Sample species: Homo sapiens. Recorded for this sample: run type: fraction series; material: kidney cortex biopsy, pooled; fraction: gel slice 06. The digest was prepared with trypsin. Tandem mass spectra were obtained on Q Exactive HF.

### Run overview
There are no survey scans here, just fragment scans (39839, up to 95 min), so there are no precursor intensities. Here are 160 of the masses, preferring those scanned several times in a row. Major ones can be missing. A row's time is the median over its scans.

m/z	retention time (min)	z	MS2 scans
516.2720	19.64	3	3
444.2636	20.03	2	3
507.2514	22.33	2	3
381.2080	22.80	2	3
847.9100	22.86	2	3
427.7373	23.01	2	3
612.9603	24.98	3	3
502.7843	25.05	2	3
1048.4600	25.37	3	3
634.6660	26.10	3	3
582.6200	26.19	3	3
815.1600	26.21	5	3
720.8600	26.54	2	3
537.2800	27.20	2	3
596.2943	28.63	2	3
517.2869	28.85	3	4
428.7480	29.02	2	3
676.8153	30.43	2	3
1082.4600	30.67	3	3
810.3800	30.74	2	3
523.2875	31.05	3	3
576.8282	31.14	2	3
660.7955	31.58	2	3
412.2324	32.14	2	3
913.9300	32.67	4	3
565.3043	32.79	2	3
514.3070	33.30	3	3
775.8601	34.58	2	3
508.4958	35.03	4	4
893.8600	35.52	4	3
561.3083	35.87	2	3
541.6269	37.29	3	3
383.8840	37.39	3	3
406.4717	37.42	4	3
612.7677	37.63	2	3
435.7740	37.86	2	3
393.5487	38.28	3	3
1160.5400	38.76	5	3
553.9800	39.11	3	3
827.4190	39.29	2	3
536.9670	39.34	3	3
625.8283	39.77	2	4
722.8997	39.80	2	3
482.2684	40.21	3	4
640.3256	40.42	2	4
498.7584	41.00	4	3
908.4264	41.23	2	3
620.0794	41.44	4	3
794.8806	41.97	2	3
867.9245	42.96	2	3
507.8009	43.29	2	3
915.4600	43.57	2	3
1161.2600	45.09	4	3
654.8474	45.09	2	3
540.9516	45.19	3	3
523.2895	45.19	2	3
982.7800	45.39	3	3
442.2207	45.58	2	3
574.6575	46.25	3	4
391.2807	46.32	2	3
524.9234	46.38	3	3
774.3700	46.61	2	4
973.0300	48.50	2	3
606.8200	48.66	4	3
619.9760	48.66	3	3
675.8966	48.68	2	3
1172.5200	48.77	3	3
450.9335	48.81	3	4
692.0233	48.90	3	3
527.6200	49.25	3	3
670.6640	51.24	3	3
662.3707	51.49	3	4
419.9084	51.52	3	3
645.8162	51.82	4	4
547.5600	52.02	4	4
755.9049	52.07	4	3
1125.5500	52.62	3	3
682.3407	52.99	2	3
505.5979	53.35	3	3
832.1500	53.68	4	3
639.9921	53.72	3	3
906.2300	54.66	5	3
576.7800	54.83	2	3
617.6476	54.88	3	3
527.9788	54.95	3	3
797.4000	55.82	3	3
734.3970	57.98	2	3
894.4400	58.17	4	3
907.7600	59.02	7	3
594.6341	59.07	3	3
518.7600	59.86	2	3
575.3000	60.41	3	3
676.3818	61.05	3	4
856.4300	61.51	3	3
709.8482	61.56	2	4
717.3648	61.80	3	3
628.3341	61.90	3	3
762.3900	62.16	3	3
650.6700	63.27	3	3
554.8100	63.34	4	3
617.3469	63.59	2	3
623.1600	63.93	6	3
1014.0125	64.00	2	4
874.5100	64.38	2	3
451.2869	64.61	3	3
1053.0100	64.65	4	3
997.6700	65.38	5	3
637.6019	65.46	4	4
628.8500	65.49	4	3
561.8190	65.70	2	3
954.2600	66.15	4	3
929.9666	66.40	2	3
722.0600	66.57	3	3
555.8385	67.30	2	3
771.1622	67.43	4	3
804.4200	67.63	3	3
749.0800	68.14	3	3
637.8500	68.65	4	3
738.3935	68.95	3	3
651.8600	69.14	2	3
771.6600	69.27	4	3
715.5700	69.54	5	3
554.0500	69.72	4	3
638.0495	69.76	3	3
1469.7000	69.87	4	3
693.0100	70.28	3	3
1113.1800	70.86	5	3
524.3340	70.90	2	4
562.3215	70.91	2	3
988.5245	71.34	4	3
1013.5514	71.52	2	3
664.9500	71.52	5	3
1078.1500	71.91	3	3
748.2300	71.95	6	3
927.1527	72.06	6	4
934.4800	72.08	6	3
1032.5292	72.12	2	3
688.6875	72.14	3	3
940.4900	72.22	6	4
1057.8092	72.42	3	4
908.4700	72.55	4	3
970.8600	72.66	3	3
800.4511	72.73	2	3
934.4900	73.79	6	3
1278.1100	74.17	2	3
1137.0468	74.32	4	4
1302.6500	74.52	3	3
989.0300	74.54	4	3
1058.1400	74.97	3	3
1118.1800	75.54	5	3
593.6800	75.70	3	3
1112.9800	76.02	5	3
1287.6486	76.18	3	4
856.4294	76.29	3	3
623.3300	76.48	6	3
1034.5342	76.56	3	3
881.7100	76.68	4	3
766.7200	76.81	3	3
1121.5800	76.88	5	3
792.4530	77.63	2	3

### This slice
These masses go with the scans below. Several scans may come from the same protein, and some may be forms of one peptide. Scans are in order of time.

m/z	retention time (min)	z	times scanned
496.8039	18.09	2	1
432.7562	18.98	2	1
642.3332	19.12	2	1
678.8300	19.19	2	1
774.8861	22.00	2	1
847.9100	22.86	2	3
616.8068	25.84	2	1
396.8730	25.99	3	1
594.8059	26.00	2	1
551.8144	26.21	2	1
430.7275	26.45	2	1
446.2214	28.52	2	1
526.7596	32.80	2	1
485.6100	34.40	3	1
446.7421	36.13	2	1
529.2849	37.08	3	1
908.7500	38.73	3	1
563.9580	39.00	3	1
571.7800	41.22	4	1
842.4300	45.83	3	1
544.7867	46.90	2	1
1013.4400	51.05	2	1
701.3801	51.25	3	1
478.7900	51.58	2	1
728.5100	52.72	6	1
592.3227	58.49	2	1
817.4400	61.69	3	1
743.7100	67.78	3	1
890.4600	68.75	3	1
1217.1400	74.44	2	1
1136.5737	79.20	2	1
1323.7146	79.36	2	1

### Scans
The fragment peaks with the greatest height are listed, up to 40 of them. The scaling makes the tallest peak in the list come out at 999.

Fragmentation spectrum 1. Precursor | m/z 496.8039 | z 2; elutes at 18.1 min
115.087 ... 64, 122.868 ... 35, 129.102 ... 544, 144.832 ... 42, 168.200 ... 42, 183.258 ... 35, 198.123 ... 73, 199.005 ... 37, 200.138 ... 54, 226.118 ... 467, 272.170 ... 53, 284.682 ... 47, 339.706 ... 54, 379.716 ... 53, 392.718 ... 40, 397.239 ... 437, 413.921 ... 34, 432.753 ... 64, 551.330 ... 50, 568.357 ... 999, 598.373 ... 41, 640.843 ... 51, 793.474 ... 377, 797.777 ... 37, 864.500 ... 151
Peak annotations: {"internal-PQ-CO": 198.12, "b2": 200.14, "internal-PQ": 226.12, "y2": 272.17, "y5++": 284.68, "y7++": 397.24, "y8++": 432.75, "y5-NH3": 551.33, "y5": 568.36, "y7": 793.47, "y8": 864.50}
Match: KAPQPAKPR
ID confidence: 99%

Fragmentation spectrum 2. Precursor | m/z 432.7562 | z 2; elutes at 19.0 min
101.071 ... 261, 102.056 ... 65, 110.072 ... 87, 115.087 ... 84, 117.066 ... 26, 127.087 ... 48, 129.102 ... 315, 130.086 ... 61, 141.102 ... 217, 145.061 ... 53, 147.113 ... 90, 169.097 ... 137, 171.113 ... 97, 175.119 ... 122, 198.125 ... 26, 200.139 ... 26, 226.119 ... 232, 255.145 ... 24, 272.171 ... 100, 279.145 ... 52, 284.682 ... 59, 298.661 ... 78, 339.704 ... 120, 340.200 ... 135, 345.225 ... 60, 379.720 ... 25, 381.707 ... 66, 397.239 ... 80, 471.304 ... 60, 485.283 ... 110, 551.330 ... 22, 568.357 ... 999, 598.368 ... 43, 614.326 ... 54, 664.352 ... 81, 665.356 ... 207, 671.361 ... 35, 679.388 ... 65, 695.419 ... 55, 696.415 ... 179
Relative to scan 1, the neutral mass is about 128.10 Da lighter. Shared peaks include scan 1's y2, y5, y5++ and y7++.
Peak annotations: {"immonium Q": 101.07, "a2": 141.10, "b2": 169.10, "y1": 175.12, "internal-PQ-CO": 198.13, "internal-AK": 200.14, "internal-PQ": 226.12, "y2-NH3": 255.15, "y2": 272.17, "b3-H2O": 279.15, "y5++": 284.68, "y6-NH3++": 340.20, "y7++": 397.24, "y4": 471.30, "y5-NH3": 551.33, "y5": 568.36, "y6-NH3": 679.39, "y6": 696.42}
Match: APQPAKPR
ID confidence: 99%

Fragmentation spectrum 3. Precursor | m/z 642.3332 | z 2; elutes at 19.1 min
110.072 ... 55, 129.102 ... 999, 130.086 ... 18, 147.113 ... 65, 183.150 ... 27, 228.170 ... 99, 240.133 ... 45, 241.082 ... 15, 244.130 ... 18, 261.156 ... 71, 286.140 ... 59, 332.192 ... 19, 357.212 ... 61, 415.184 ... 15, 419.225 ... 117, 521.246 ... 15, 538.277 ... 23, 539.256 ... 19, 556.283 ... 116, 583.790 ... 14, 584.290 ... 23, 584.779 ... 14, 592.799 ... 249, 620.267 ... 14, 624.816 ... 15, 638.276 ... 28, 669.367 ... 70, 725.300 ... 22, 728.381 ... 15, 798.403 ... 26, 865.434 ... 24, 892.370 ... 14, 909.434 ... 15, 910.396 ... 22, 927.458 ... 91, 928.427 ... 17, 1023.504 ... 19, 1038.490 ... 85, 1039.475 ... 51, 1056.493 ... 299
Peak annotations: {"immonium H": 110.07, "y1-H2O": 129.10, "y1-NH3": 130.09, "y1": 147.11, "b2": 228.17, "y2-NH3": 244.13, "y2": 261.16, "y3": 332.19, "b3": 357.21, "y4": 419.23, "y5-H2O": 538.28, "y5-NH3": 539.26, "y5": 556.28, "y10-H2O++": 583.79, "y10-NH3++": 584.29, "y10++": 592.80, "y6": 669.37, "b6": 728.38, "y7": 798.40, "b7": 865.43, "y8-H2O": 909.43, "y8": 927.46, "b9": 1023.50, "y9-H2O": 1038.49, "y9-NH3": 1039.48, "y9": 1056.49}
Match: VKEEEIHSANK
ID confidence: 99%

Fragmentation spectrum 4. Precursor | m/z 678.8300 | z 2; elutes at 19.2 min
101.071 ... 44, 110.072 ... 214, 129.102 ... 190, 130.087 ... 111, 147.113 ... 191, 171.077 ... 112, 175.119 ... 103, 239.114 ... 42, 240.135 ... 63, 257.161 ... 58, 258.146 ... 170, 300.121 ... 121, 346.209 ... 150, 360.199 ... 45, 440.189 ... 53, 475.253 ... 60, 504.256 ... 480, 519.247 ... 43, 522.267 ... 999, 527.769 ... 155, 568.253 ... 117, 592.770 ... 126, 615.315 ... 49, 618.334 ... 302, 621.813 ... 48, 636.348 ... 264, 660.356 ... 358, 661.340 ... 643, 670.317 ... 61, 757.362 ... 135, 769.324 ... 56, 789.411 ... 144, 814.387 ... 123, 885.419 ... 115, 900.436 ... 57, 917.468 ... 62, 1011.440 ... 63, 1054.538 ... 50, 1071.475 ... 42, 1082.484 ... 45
Peak annotations: {"immonium Q": 101.07, "immonium H": 110.07, "y1-H2O": 129.10, "y1-NH3": 130.09, "y1": 147.11, "y2-H2O": 257.16, "y2-NH3": 258.15, "y3": 346.21, "b4": 440.19, "y4": 475.25, "y9-NH3++": 519.25, "y9++": 527.77, "b5": 568.25, "y11++": 621.81, "prec-NH3++": 670.32, "b7": 769.32, "y7": 789.41, "y8-NH3": 900.44, "y8": 917.47, "b9": 1011.44, "y9": 1054.54, "b10": 1082.48}
Match: NSTHQNSLEAQK
ID confidence: 99%

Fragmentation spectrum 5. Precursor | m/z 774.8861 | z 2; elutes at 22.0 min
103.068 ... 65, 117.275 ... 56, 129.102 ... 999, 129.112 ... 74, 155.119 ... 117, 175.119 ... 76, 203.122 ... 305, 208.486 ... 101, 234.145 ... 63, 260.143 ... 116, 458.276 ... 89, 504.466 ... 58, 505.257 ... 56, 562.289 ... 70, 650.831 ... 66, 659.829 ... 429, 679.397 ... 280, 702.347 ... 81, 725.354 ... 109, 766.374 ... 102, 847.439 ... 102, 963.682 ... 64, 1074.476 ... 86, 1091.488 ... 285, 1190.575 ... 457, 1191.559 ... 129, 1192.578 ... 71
Peak annotations: {"y1-H2O": 129.10, "immonium R": 129.11, "a2": 203.12, "y2": 234.15, "internal-MK": 260.14, "b4": 458.28, "y5": 505.26, "y6": 562.29, "y12-H2O++": 650.83, "y12++": 659.83, "b6": 702.35, "y13++": 725.35, "prec-NH3++": 766.37, "y8": 847.44, "y10-NH3": 1074.48, "y10": 1091.49, "y11": 1190.58}
Match: VMKVEDREGPSSSK
ID confidence: 99%

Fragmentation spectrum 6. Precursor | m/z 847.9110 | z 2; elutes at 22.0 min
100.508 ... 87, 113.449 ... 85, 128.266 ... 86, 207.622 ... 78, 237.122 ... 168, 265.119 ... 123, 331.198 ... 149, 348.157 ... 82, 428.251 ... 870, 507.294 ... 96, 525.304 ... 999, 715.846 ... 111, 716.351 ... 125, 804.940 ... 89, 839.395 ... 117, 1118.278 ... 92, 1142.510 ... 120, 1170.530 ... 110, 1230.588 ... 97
Peak annotations: {"a2": 237.12, "b2": 265.12, "y3": 331.20, "b3-H2O": 348.16, "y4": 428.25, "y5-H2O": 507.29, "y5": 525.30, "prec-NH3++": 839.40, "y11": 1230.59}
Match: TYTVNHETSHPPPSK
ID confidence: 90%

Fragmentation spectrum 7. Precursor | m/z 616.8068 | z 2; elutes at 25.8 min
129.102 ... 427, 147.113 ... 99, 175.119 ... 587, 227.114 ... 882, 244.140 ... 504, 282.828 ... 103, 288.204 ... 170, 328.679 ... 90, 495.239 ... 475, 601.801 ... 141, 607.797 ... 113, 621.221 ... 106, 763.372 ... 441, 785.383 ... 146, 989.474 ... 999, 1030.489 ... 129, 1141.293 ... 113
Peak annotations: {"y1": 175.12, "b2-NH3": 227.11, "b2": 244.14, "y2": 288.20, "y8++": 495.24, "prec-H2O++": 607.80, "y6": 763.37, "b7": 785.38, "y8": 989.47}
Match: SRPESVEC(+57.02)IR
ID confidence: 99%

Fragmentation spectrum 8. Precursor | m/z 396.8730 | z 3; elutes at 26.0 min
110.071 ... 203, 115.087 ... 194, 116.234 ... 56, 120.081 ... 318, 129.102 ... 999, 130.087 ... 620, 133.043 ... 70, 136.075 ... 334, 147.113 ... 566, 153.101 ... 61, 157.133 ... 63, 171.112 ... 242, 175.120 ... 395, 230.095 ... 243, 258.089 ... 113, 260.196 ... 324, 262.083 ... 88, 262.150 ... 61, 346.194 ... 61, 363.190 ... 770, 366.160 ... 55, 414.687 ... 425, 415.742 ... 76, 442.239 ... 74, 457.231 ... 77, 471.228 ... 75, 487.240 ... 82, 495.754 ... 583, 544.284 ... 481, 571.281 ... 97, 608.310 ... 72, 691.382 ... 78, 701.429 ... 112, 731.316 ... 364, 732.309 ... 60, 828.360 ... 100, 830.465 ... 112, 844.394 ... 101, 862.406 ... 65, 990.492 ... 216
Peak annotations: {"y1-H2O": 129.10, "y1-NH3": 130.09, "immonium C(cam)": 133.04, "y1": 147.11, "a2": 171.11, "y2": 260.20, "y9+++": 363.19, "y7++": 415.74, "internal-EGRV": 442.24, "y8-NH3++": 487.24, "y8++": 495.75, "y9++": 544.28, "y6": 701.43, "y7": 830.47, "y8": 990.49}
Match: TPC(+57.02)EGRVELK
ID confidence: 99%

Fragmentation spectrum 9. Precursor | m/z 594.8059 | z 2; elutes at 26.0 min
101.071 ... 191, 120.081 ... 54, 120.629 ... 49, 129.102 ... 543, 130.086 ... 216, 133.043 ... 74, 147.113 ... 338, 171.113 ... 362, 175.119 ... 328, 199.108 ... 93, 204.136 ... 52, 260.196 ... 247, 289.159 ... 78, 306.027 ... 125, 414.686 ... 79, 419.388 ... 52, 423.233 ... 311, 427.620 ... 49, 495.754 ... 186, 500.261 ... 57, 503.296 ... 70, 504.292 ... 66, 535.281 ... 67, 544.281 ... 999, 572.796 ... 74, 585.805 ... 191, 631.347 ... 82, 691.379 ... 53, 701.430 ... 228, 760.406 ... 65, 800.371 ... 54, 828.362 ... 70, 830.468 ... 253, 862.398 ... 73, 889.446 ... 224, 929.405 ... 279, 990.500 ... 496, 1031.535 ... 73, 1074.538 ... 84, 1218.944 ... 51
Same neutral mass as scan 8, at another charge and at about the same time. Shared peaks include that scan's y1, y2, y6, y7, y8, y8++ and y9++.
Peak annotations: {"y1-H2O": 129.10, "y1-NH3": 130.09, "immonium C(cam)": 133.04, "y1": 147.11, "a2": 171.11, "b2": 199.11, "y2": 260.20, "y8++": 495.75, "y9-H2O++": 535.28, "y9++": 544.28, "prec-H2O++": 585.81, "y6": 701.43, "b7": 800.37, "y7": 830.47, "b8": 929.41, "y8": 990.50}
Match: TPC(+57.02)EGRVELK
ID confidence: 99%

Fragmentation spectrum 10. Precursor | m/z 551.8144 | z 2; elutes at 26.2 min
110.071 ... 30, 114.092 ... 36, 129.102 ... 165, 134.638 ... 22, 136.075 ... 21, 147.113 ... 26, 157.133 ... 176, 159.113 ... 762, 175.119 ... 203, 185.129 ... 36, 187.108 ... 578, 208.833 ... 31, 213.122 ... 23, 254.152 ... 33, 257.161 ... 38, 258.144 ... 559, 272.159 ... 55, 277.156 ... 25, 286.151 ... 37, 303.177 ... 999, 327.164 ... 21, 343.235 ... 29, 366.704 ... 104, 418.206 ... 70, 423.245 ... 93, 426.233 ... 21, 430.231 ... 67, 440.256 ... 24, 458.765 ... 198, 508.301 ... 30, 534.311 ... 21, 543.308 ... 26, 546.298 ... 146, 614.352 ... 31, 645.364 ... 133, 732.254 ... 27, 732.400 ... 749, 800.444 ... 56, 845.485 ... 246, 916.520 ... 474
Peak annotations: {"internal-AI-CO": 157.13, "a2": 159.11, "y1": 175.12, "internal-AI": 185.13, "b2": 187.11, "internal-AIS-H2O": 254.15, "b3": 258.14, "internal-AIS": 272.16, "y2-NH3": 286.15, "y2": 303.18, "y6++": 366.70, "y3": 418.21, "y7++": 423.25, "internal-SVKD": 430.23, "y8++": 458.77, "y9++": 508.30, "y4": 546.30, "y5": 645.36, "y6": 732.40, "b8": 800.44, "y7": 845.49, "y8": 916.52}
Match: SVAISVKDQR
ID confidence: 99%

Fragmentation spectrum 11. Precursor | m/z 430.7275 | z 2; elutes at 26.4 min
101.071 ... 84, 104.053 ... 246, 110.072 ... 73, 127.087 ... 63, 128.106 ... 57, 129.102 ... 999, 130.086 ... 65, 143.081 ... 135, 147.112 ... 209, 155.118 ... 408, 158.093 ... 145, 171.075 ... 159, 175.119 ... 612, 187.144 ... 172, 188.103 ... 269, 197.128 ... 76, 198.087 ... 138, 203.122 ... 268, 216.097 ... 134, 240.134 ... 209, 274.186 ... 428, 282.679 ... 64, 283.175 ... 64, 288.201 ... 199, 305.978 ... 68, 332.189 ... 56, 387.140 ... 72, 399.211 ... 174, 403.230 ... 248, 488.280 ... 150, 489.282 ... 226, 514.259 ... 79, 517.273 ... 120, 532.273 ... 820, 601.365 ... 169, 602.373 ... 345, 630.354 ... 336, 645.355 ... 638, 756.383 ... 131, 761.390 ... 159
Peak annotations: {"y1-NH3": 158.09, "y1": 175.12, "a2": 188.10, "b2-H2O": 198.09, "b2": 216.10, "y2": 274.19, "y3": 403.23, "y4-H2O": 514.26, "y4": 532.27, "y5": 645.36}
Match: NTIEEVR
ID confidence: 99%

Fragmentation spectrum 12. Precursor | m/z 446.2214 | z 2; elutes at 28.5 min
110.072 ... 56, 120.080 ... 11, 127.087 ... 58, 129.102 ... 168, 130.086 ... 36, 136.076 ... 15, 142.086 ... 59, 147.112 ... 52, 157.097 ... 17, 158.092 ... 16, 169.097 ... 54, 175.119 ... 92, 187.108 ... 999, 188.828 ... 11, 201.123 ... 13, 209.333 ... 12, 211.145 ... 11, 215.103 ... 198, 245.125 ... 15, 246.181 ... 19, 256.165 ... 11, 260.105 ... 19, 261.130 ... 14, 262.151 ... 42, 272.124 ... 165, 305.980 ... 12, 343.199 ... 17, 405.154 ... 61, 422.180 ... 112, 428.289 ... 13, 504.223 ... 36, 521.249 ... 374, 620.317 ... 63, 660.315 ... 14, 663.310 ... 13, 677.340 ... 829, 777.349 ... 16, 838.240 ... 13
Peak annotations: {"internal-VG-CO": 129.10, "internal-VG": 157.10, "y1-NH3": 158.09, "y1": 175.12, "a2": 187.11, "b2": 215.10, "y2-NH3": 245.13, "internal-VGV": 256.17, "internal-VC(+57.02)": 260.11, "y4++": 261.13, "y2": 262.15, "b3": 272.12, "y3-NH3": 405.15, "y3": 422.18, "y4-NH3": 504.22, "y4": 521.25, "y5": 620.32, "y6-NH3": 660.32, "y6": 677.34}
Match: DVGVVC(+57.02)SR
ID confidence: 99%

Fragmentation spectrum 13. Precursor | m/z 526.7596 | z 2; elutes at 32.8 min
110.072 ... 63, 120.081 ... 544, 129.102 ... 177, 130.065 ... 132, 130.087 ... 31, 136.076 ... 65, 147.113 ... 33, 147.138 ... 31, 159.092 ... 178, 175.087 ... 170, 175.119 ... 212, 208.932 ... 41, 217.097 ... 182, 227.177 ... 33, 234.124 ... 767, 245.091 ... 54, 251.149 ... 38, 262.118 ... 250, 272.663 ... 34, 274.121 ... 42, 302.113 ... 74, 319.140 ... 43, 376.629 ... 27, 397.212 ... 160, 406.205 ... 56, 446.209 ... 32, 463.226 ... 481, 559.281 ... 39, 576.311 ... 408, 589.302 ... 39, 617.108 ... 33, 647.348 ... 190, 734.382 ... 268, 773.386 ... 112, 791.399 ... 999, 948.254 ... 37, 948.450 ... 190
Peak annotations: {"immonium F": 120.08, "y1": 175.12, "a2": 234.12, "b2-NH3": 245.09, "b2": 262.12, "b3-NH3": 302.11, "b3": 319.14, "y4": 406.21, "y5": 463.23, "y6-NH3": 559.28, "y6": 576.31, "y7": 647.35, "y8": 734.38, "y9-H2O": 773.39, "y9": 791.40}
Match: NFGSALGSSGR
ID confidence: 99%

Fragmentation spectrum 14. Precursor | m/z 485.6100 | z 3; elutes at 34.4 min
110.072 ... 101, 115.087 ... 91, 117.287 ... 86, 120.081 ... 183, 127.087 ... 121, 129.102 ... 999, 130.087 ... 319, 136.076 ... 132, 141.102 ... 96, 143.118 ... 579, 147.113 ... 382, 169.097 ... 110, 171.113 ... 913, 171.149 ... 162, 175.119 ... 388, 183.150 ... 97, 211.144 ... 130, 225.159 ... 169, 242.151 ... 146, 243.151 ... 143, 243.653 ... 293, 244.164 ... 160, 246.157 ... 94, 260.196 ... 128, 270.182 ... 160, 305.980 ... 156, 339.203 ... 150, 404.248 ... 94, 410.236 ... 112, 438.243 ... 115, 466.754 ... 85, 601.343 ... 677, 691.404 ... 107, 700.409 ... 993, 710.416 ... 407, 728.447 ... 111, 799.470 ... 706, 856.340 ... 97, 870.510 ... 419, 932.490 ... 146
Peak annotations: {"y1-H2O": 129.10, "y1-NH3": 130.09, "a2": 141.10, "y1": 147.11, "b2": 169.10, "y3": 404.25, "b4": 410.24, "y8++": 438.24, "y9++": 466.75, "y6": 691.40, "y9": 932.49}
Match: APLQLGPSSSIKEK
ID confidence: 90%
Probable co-eluting peptide: VAVVNQIAR, charge 2, m/z 485.29; its peaks: b2 171.11, y1 175.12, y2 246.16, b3 270.18, y5 601.34, y6 700.41, y7 799.47, y8 870.51

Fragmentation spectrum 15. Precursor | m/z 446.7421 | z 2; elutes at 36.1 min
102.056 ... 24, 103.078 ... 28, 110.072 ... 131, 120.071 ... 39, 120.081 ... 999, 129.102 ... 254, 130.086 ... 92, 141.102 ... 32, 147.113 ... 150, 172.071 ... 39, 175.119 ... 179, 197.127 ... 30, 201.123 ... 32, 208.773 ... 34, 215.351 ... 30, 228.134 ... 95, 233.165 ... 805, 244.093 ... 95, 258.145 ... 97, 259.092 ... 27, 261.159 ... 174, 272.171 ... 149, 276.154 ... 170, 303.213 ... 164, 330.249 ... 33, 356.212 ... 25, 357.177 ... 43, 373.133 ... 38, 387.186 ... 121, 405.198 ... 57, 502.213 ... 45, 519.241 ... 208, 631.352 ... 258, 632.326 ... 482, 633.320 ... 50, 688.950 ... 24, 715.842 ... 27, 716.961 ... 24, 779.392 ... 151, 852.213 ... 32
Peak annotations: {"immonium E": 102.06, "immonium F": 120.08, "y1-H2O": 129.10, "y1-NH3": 130.09, "y1": 147.11, "internal-IN": 228.13, "a2": 233.17, "internal-NE": 244.09, "y2-H2O": 258.15, "internal-EE": 259.09, "b2": 261.16, "y2": 276.15, "internal-INE": 357.18, "internal-NEE": 373.13, "y3-H2O": 387.19, "y3": 405.20, "y4-NH3": 502.21, "y4": 519.24, "y5": 632.33, "y6": 779.39}
Match: LFINEEK
ID confidence: 99%

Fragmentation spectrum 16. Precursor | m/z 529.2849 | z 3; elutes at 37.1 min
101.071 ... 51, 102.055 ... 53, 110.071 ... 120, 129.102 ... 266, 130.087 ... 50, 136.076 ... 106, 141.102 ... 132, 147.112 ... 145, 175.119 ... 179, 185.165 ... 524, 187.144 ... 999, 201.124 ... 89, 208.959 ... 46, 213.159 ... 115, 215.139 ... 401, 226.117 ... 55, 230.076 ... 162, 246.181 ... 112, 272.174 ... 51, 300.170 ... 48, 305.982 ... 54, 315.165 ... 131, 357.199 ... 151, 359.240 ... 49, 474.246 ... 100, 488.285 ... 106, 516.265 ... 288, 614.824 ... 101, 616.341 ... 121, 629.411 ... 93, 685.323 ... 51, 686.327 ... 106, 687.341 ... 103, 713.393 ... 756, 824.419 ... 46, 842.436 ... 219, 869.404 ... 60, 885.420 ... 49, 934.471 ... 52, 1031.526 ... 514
Peak annotations: {"immonium E": 102.06, "y1-H2O": 129.10, "y1-NH3": 130.09, "y1": 147.11, "a2": 185.17, "b2": 213.16, "internal-GGD": 230.08, "y2": 246.18, "y9++": 516.27, "y13++": 687.34, "y8": 934.47, "y9": 1031.53}
Match: LVGGDIPC(+57.02)SGRVEVK
ID confidence: 90%

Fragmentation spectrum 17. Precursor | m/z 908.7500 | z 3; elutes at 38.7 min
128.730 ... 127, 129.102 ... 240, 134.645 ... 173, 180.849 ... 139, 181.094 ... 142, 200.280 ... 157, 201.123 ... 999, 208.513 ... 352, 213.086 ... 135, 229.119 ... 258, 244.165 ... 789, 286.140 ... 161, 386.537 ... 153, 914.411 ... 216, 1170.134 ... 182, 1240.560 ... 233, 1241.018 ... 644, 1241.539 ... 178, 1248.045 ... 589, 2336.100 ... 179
Peak annotations: {"y1-H2O": 129.10, "a2": 201.12, "b2": 229.12, "y2": 244.17, "b3": 286.14, "b22++": 1240.56, "y22++": 1248.05}
Match: DLGSEGGC(+57.02)LRETSEEAEDRPYQPK isolated at M+1
ID confidence: 60%
Other possibilities: something else (prob. 40%)

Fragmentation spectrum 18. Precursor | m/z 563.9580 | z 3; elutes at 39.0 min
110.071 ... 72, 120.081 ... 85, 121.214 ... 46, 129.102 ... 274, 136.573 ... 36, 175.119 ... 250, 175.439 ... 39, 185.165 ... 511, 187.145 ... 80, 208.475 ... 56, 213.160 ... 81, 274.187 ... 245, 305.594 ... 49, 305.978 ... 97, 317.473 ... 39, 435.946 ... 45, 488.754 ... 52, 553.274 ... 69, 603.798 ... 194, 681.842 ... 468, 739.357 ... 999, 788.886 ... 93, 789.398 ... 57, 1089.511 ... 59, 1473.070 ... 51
Peak annotations: {"y1": 175.12, "a2": 185.17, "b2": 213.16, "y2": 274.19, "y8++": 488.75, "y9++": 553.27, "y10++": 603.80, "y12++": 681.84, "y13++": 739.36, "y14++": 788.89}
Match: LVDGVTEC(+57.02)SGRLEVR
ID confidence: 99%

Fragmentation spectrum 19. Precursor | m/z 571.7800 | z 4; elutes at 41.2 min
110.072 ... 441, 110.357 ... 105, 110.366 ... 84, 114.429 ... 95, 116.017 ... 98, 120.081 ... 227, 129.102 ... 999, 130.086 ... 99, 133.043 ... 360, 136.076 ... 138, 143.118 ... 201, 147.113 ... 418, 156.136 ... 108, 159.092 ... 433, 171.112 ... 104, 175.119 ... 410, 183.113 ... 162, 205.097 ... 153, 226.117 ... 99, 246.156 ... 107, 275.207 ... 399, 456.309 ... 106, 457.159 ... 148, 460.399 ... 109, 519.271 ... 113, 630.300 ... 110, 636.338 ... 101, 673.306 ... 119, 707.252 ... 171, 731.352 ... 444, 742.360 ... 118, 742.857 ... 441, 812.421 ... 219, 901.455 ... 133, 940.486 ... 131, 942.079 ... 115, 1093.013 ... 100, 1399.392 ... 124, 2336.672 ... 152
Peak annotations: {"y1-H2O": 129.10, "y1-NH3": 130.09, "immonium C(cam)": 133.04, "a2": 143.12, "y1": 147.11, "immonium W": 159.09, "b2": 171.11, "y2": 275.21, "y4": 519.27, "y6": 731.35, "b7": 812.42, "b8": 940.49}
Match: IGLREENQPGWLC(+57.02)PDEDKK
ID confidence: 90%

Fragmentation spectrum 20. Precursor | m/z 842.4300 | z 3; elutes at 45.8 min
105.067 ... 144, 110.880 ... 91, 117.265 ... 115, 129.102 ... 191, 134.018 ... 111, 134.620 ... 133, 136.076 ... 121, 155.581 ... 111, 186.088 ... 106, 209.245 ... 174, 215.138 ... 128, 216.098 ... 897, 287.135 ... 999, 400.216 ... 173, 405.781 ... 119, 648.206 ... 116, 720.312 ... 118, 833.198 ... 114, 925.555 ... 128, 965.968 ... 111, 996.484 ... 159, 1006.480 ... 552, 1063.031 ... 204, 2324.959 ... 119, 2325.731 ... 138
Peak annotations: {"y1-H2O": 129.10, "immonium Y": 136.08, "internal-GQ": 186.09, "b2": 216.10, "b3": 287.14, "b4": 400.22, "y20++": 1006.48, "y21++": 1063.03}
Match: SQALLGQTDGGAAGKDTDSLVQYTK isolated at M+1
ID confidence: 60%
Other possibilities: something else (prob. 40%)

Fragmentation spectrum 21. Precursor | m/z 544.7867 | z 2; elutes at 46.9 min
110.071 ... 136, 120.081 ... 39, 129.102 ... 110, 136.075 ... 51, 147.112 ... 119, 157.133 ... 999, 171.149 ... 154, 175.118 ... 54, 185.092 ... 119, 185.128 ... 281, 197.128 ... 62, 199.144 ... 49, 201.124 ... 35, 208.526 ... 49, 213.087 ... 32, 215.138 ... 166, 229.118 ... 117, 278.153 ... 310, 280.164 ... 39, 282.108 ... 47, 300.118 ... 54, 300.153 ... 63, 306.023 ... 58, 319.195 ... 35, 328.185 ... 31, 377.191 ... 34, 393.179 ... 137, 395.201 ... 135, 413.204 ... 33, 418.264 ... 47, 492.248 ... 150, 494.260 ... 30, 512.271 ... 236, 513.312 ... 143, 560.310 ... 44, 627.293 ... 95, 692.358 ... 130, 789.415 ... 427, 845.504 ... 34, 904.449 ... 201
Peak annotations: {"y1-H2O": 129.10, "y1": 147.11, "a2": 157.13, "internal-PS": 185.09, "b2": 185.13, "internal-SL": 201.12, "internal-DP": 213.09, "internal-ID": 229.12, "y2": 278.15, "internal-DPS-H2O": 282.11, "internal-DPS": 300.12, "b3": 300.15, "internal-LVD": 328.19, "y3": 393.18, "internal-IDPS": 413.20, "y4": 492.25, "internal-PSLVD": 512.27, "y6": 692.36, "y7": 789.42, "y8": 904.45}
Match: AIDPSLVDMK
ID confidence: 99%

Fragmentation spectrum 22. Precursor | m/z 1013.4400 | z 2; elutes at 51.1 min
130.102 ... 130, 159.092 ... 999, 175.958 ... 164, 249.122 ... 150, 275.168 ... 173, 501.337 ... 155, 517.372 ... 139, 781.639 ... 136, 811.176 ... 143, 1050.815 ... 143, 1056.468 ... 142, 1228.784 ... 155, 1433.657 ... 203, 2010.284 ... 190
Peak annotations: {"immonium W": 159.09, "a2": 249.12, "y3": 275.17, "y9": 1056.47, "y12": 1433.66}
Match: EFWEETFNC(+57.02)HLQEGAK isolated at M+1
ID confidence: 55%
Other possibilities: EFWEETFN(+0.98)C(+57.02)HLQEGAK (prob. 5%); something else (prob. 40%)
The 1 Da shift has two readings: isotope or deamidation.

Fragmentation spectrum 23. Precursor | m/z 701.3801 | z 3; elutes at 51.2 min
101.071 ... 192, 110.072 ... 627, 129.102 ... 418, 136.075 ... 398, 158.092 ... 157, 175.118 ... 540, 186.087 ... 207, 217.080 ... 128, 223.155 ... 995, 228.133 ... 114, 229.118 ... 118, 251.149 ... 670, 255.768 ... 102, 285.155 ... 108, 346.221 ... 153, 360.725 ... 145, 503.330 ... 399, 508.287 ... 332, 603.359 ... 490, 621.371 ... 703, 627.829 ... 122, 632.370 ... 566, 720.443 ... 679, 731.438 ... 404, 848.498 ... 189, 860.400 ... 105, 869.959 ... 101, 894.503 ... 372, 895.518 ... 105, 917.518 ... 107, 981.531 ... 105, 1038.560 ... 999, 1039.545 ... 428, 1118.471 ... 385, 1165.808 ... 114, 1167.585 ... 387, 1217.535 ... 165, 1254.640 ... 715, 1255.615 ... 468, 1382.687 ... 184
Peak annotations: {"immonium Q": 101.07, "immonium H": 110.07, "immonium Y": 136.08, "y1-NH3": 158.09, "y1": 175.12, "internal-SE": 217.08, "a2": 223.16, "internal-VQ": 228.13, "internal-VE": 229.12, "b2": 251.15, "b3-H2O": 346.22, "b7++": 360.73, "y4": 503.33, "b5": 508.29, "b6-H2O": 603.36, "b6": 621.37, "y11++": 627.83, "y5": 632.37, "b7": 720.44, "y6": 731.44, "b8": 848.50, "y16++": 869.96, "y7": 894.50, "b9-H2O": 917.52, "y8": 981.53, "y9": 1038.56, "y10": 1167.59, "y11": 1254.64, "y12": 1382.69}
Match: HILGSIVQSEGSYVESLKR
ID confidence: 99%

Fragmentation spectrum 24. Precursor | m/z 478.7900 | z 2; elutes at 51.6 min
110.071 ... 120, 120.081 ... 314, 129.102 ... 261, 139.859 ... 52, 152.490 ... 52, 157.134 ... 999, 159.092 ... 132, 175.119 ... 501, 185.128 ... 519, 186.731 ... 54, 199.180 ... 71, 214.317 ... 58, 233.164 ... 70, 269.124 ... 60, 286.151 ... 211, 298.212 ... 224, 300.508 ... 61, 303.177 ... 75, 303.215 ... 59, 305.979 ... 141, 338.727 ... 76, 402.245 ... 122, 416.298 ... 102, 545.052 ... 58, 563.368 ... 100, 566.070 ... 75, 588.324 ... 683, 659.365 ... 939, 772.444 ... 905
Peak annotations: {"a2": 157.13, "immonium W": 159.09, "y1": 175.12, "b2": 185.13, "y2-NH3": 286.15, "b3": 298.21, "y2": 303.18, "y3": 402.25, "y4": 588.32, "y5": 659.37, "y6": 772.44}
Match: ALLAWVQR
ID confidence: 99%

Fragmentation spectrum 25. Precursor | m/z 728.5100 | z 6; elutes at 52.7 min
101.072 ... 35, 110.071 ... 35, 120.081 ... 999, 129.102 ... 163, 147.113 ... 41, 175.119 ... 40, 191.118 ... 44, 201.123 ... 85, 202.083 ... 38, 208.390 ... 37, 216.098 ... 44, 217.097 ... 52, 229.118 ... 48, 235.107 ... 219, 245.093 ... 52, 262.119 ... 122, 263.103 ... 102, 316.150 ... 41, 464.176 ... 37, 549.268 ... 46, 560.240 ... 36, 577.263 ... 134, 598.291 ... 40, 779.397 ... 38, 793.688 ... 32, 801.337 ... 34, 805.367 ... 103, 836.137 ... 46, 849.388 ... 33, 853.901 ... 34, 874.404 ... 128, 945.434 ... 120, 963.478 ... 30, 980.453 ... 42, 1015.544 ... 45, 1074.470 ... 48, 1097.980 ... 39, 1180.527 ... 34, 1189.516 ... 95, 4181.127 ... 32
Peak annotations: {"immonium Q": 101.07, "immonium H": 110.07, "immonium F": 120.08, "y1-H2O": 129.10, "y1": 147.11, "internal-DL-CO": 201.12, "internal-NS": 202.08, "internal-SQ": 216.10, "internal-DL": 229.12, "internal-DF-CO": 235.11, "b2-NH3": 245.09, "b2": 262.12, "internal-DF": 263.10, "internal-SDL": 316.15, "b4": 464.18, "a5": 549.27, "b5-NH3": 560.24, "b5": 577.26, "y5": 598.29, "y14++": 801.34, "b7": 805.37, "y7": 874.40, "y8": 945.43, "y9": 1074.47, "y21-H2O++": 1180.53, "y21++": 1189.52}
Match: FNSDLIDFASTSQAFNKVPSPHETKPDEDAEAFENHAEK isolated at M+3
ID confidence: 75%
Other possibilities: FNSDLIDFASTSQAFN(+0.98)KVPSPHETKPDEDAEAFENHAEK isolated at M+2 (prob. 10%); something else (prob. 15%)
The 1 Da shift has two readings: isotope or deamidation.

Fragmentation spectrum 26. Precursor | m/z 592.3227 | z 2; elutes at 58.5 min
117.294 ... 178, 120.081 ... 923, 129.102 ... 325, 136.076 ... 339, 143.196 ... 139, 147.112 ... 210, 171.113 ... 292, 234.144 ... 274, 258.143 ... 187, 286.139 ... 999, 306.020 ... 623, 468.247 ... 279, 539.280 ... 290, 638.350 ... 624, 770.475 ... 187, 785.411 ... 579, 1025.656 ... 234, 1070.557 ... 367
Peak annotations: {"immonium F": 120.08, "y1-H2O": 129.10, "y1": 147.11, "b2": 171.11, "y2": 234.14, "a3": 258.14, "b3": 286.14, "y4": 468.25, "y5": 539.28, "y6": 638.35, "y7": 785.41, "y10": 1070.56}
Match: IGDLFVASFSK
ID confidence: 99%

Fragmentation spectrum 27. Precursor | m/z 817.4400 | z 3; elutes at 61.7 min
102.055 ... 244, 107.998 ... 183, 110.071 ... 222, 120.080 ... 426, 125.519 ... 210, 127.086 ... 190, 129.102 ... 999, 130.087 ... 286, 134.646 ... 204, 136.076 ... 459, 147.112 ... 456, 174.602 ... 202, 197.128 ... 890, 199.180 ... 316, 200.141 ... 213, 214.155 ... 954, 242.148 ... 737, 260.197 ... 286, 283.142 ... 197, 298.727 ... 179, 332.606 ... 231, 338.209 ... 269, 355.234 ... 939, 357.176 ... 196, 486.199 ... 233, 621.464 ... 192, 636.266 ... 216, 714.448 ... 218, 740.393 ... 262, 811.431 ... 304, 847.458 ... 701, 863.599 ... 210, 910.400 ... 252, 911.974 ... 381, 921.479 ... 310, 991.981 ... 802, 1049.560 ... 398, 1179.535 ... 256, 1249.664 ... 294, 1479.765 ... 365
Peak annotations: {"immonium E": 102.06, "y1-H2O": 129.10, "y1-NH3": 130.09, "immonium Y": 136.08, "y1": 147.11, "a2": 214.16, "b2": 242.15, "y2": 260.20, "b3-NH3": 338.21, "b3": 355.23, "y13++": 740.39, "prec-H2O+++": 811.43, "y15++": 847.46, "y16++": 911.97, "y17++": 991.98, "y9": 1049.56, "y13": 1479.77}
Match: QLLLC(+57.02)ETLTETVYGDRGQLIK
ID confidence: 90%

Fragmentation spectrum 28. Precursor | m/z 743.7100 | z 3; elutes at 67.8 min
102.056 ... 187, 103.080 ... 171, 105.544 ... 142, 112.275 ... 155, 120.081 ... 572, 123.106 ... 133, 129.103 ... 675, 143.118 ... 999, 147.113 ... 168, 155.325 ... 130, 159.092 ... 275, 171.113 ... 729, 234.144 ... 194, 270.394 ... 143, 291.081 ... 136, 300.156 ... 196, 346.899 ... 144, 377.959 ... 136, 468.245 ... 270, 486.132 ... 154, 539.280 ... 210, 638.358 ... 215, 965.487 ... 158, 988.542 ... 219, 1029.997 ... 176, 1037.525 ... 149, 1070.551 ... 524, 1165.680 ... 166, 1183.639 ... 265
Compared with scan 26, this peptide measures about 1045.48 Da heavier. Shared peaks include that scan's y1, y2, y4, y5, y6 and y10.
Peak annotations: {"immonium E": 102.06, "immonium F": 120.08, "y1-H2O": 129.10, "a2": 143.12, "y1": 147.11, "immonium W": 159.09, "b2": 171.11, "y2": 234.14, "b3": 300.16, "y4": 468.25, "y5": 539.28, "y6": 638.36, "y17++": 965.49, "y18++": 1030.00, "y10": 1070.55, "y11": 1183.64}
Match: VAEWDSTEKIGDLFVASFSK
ID confidence: 90%

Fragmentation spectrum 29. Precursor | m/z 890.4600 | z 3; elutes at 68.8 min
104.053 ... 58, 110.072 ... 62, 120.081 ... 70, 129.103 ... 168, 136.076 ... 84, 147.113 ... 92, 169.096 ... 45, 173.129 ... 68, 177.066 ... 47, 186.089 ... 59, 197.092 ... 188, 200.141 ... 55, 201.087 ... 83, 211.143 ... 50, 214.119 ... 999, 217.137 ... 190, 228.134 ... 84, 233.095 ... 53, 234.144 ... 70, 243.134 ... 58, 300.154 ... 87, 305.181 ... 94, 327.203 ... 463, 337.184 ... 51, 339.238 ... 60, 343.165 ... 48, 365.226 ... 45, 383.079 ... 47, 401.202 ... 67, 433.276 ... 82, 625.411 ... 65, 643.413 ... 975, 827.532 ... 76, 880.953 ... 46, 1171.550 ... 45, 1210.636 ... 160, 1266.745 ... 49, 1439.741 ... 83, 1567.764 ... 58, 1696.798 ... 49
Peak annotations: {"immonium M": 104.05, "immonium F": 120.08, "y1-H2O": 129.10, "immonium Y": 136.08, "y1": 147.11, "b2-NH3": 197.09, "internal-KA": 200.14, "internal-EA": 201.09, "internal-IP": 211.14, "b2": 214.12, "internal-NL": 228.13, "internal-MT": 233.10, "y2": 234.14, "internal-LE": 243.13, "internal-VEA": 300.15, "y3": 305.18, "b3": 327.20, "internal-PLK": 339.24, "internal-TVEA": 401.20, "y4": 433.28, "y6": 643.41, "y8": 827.53}
Match: VNLMTVEALEEGDYFEAIPLKASK isolated at M+2
ID confidence: 90%

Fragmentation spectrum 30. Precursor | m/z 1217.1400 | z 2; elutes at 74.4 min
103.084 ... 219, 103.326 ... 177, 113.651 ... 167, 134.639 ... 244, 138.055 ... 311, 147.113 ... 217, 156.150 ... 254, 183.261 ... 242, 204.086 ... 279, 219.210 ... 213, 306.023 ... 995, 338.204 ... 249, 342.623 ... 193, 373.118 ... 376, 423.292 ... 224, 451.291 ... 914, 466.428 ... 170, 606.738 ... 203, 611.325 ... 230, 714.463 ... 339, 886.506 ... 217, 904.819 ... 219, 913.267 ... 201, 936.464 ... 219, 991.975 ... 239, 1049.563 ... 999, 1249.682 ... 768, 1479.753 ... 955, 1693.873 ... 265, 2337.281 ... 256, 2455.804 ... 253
Compared with scan 27, this peptide measures about 17.03 Da lighter. The peaks in common include scan 27's y1, y9, y13 and y17++. Moved by the same mass: scan 27's b3 to 338.20.
Peak annotations: {"y1": 147.11, "b3": 338.20, "a4": 423.29, "b4": 451.29, "b5": 611.33, "y6": 714.46, "y8": 886.51, "b8-H2O": 936.46, "y17++": 991.98, "y9": 1049.56, "y11": 1249.68, "y13": 1479.75, "y15": 1693.87}
Match: (-17.03)-QLLLC(+57.02)ETLTETVYGDRGQLIK
ID confidence: 90%

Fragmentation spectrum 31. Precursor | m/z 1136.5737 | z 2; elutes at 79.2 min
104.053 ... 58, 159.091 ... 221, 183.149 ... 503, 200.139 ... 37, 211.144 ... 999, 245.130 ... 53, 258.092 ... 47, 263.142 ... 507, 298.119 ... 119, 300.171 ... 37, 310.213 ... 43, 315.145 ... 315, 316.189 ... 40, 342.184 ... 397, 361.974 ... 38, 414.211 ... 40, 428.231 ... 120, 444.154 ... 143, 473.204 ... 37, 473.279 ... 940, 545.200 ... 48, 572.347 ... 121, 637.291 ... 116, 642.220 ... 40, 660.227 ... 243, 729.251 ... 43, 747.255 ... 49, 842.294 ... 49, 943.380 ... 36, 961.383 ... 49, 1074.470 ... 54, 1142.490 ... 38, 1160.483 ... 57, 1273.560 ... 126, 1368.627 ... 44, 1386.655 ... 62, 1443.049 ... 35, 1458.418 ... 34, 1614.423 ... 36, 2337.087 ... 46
Peak annotations: {"immonium M": 104.05, "immonium W": 159.09, "y2-H2O": 245.13, "y2": 263.14, "internal-VPL": 310.21, "internal-PLM": 342.18, "internal-WQV": 414.21, "internal-IWQ": 428.23, "internal-PC(+57.02)GE": 444.15, "y4": 473.28, "internal-PC(+57.02)GET": 545.20, "y5": 572.35, "internal-PC(+57.02)GETD": 660.23, "b8-NH3": 842.29, "b11": 1160.48, "b12": 1273.56, "b13": 1386.66}
Match: QAPC(+57.02)GETDSTLLIWQVPLML
ID confidence: 90%

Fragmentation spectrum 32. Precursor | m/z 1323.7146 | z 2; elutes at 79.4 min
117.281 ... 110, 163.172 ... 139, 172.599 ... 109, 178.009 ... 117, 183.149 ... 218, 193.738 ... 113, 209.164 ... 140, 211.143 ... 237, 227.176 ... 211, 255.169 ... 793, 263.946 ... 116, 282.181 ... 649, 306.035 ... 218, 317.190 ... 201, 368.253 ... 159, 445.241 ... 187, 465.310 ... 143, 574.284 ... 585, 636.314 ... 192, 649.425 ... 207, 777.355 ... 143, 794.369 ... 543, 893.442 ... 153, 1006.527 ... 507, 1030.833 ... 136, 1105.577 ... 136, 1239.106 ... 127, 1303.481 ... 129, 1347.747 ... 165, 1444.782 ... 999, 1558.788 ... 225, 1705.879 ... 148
Peak annotations: {"internal-LP-CO": 183.15, "internal-LP": 211.14, "a2": 227.18, "b2": 255.17, "internal-PIA": 282.18, "y3": 317.19, "b3": 368.25, "internal-PIAY": 445.24, "b4": 465.31, "internal-PIAYE": 574.28, "y6": 636.31, "b6": 649.43, "y8-NH3": 777.36, "y8": 794.37, "y9": 893.44, "y10": 1006.53, "y13": 1347.75, "y14": 1444.78, "y16": 1705.88}
Match: (+42.01)-LVLPIAYEFNPELVLVSAGFDAAR
ID confidence: 85%
Other possibilities: something else (prob. 15%)

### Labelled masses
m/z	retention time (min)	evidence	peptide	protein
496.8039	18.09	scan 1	KAPQPAKPR	HDAC6
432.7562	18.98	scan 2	APQPAKPR	HDAC6
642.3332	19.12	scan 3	VKEEEIHSANK	ARHGEF10L
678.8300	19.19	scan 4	NSTHQNSLEAQK	CASR
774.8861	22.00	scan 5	VMKVEDREGPSSSK	HDAC6
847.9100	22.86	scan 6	TYTVNHETSHPPPSK	CLMN
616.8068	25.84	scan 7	SRPESVEC(+57.02)IR	CASR
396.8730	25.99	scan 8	TPC(+57.02)EGRVELK	CD163
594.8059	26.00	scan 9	TPC(+57.02)EGRVELK	CD163
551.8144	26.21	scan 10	SVAISVKDQR	CLMN
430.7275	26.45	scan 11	NTIEEVR	CASR
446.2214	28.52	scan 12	DVGVVC(+57.02)SR	CD163
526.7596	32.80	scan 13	NFGSALGSSGR	ARHGEF10L
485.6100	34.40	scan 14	APLQLGPSSSIKEK	MYO15B
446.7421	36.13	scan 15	LFINEEK	CASR
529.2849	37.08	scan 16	LVGGDIPC(+57.02)SGRVEVK	CD163
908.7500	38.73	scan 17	DLGSEGGC(+57.02)LRETSEEAEDRPYQPK isolated at M+1 (uncertain)	MYO15B, if the peptide is right
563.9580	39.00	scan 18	LVDGVTEC(+57.02)SGRLEVR	CD163
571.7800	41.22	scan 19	IGLREENQPGWLC(+57.02)PDEDKK	ARHGEF10L
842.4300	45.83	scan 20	SQALLGQTDGGAAGKDTDSLVQYTK isolated at M+1 (uncertain)	MYO15B, if the peptide is right
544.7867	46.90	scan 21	AIDPSLVDMK	CLMN
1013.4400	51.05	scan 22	EFWEETFNC(+57.02)HLQEGAK isolated at M+1 (uncertain)	CASR, if the peptide is right
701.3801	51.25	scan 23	HILGSIVQSEGSYVESLKR	ARHGEF10L
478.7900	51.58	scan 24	ALLAWVQR	CLMN
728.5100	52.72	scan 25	FNSDLIDFASTSQAFNKVPSPHETKPDEDAEAFENHAEK isolated at M+3 (uncertain)	CLMN
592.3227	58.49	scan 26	IGDLFVASFSK	ARHGEF10L
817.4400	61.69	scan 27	QLLLC(+57.02)ETLTETVYGDRGQLIK	ARHGEF10L
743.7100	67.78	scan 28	VAEWDSTEKIGDLFVASFSK	ARHGEF10L
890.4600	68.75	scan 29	VNLMTVEALEEGDYFEAIPLKASK isolated at M+2	CLMN
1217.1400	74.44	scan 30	(-17.03)-QLLLC(+57.02)ETLTETVYGDRGQLIK	ARHGEF10L
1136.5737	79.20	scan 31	QAPC(+57.02)GETDSTLLIWQVPLML	ARHGEF10L
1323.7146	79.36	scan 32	(+42.01)-LVLPIAYEFNPELVLVSAGFDAAR	HDAC6

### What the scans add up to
- Scans 1, 2, 5 and 32: 4 peptides of Protein deacetylase HDAC6 (HDAC6, Q9UBN7). These scans cover residues 722-745, 836-849 and 854-862 of its 1215 residues.
- Scans 3, 13, 19, 23, 26, 27, 28, 30 and 31: 8 peptides of Rho guanine nucleotide exchange factor 10-like protein (ARHGEF10L, Q9HCE6). These scans cover residues 319-337, 384-403, 536-556, 701-711, 755-773 and 1249-1279 of its 1279 residues.
- Scans 4, 7, 11 and 15: 4 peptides of Extracellular calcium-sensing receptor (CASR, P41180). These scans cover residues 53-62, 521-527, 867-873 and 991-1002 of its 1078 residues. Scan 22 may belong here too.
- Scans 6, 10, 21, 24, 25 and 29: 6 peptides of Calmin (CLMN, Q96JQ2). These scans cover residues 178-187, 192-199, 227-236, 335-349 and 542-604 of its 1002 residues.
- Scans 8, 9, 12, 16 and 18: 4 peptides of Scavenger receptor cysteine-rich type 1 protein M130 (CD163, Q86VB7). These scans cover residues 268-282, 480-494, 572-579 and 590-599 of its 1156 residues.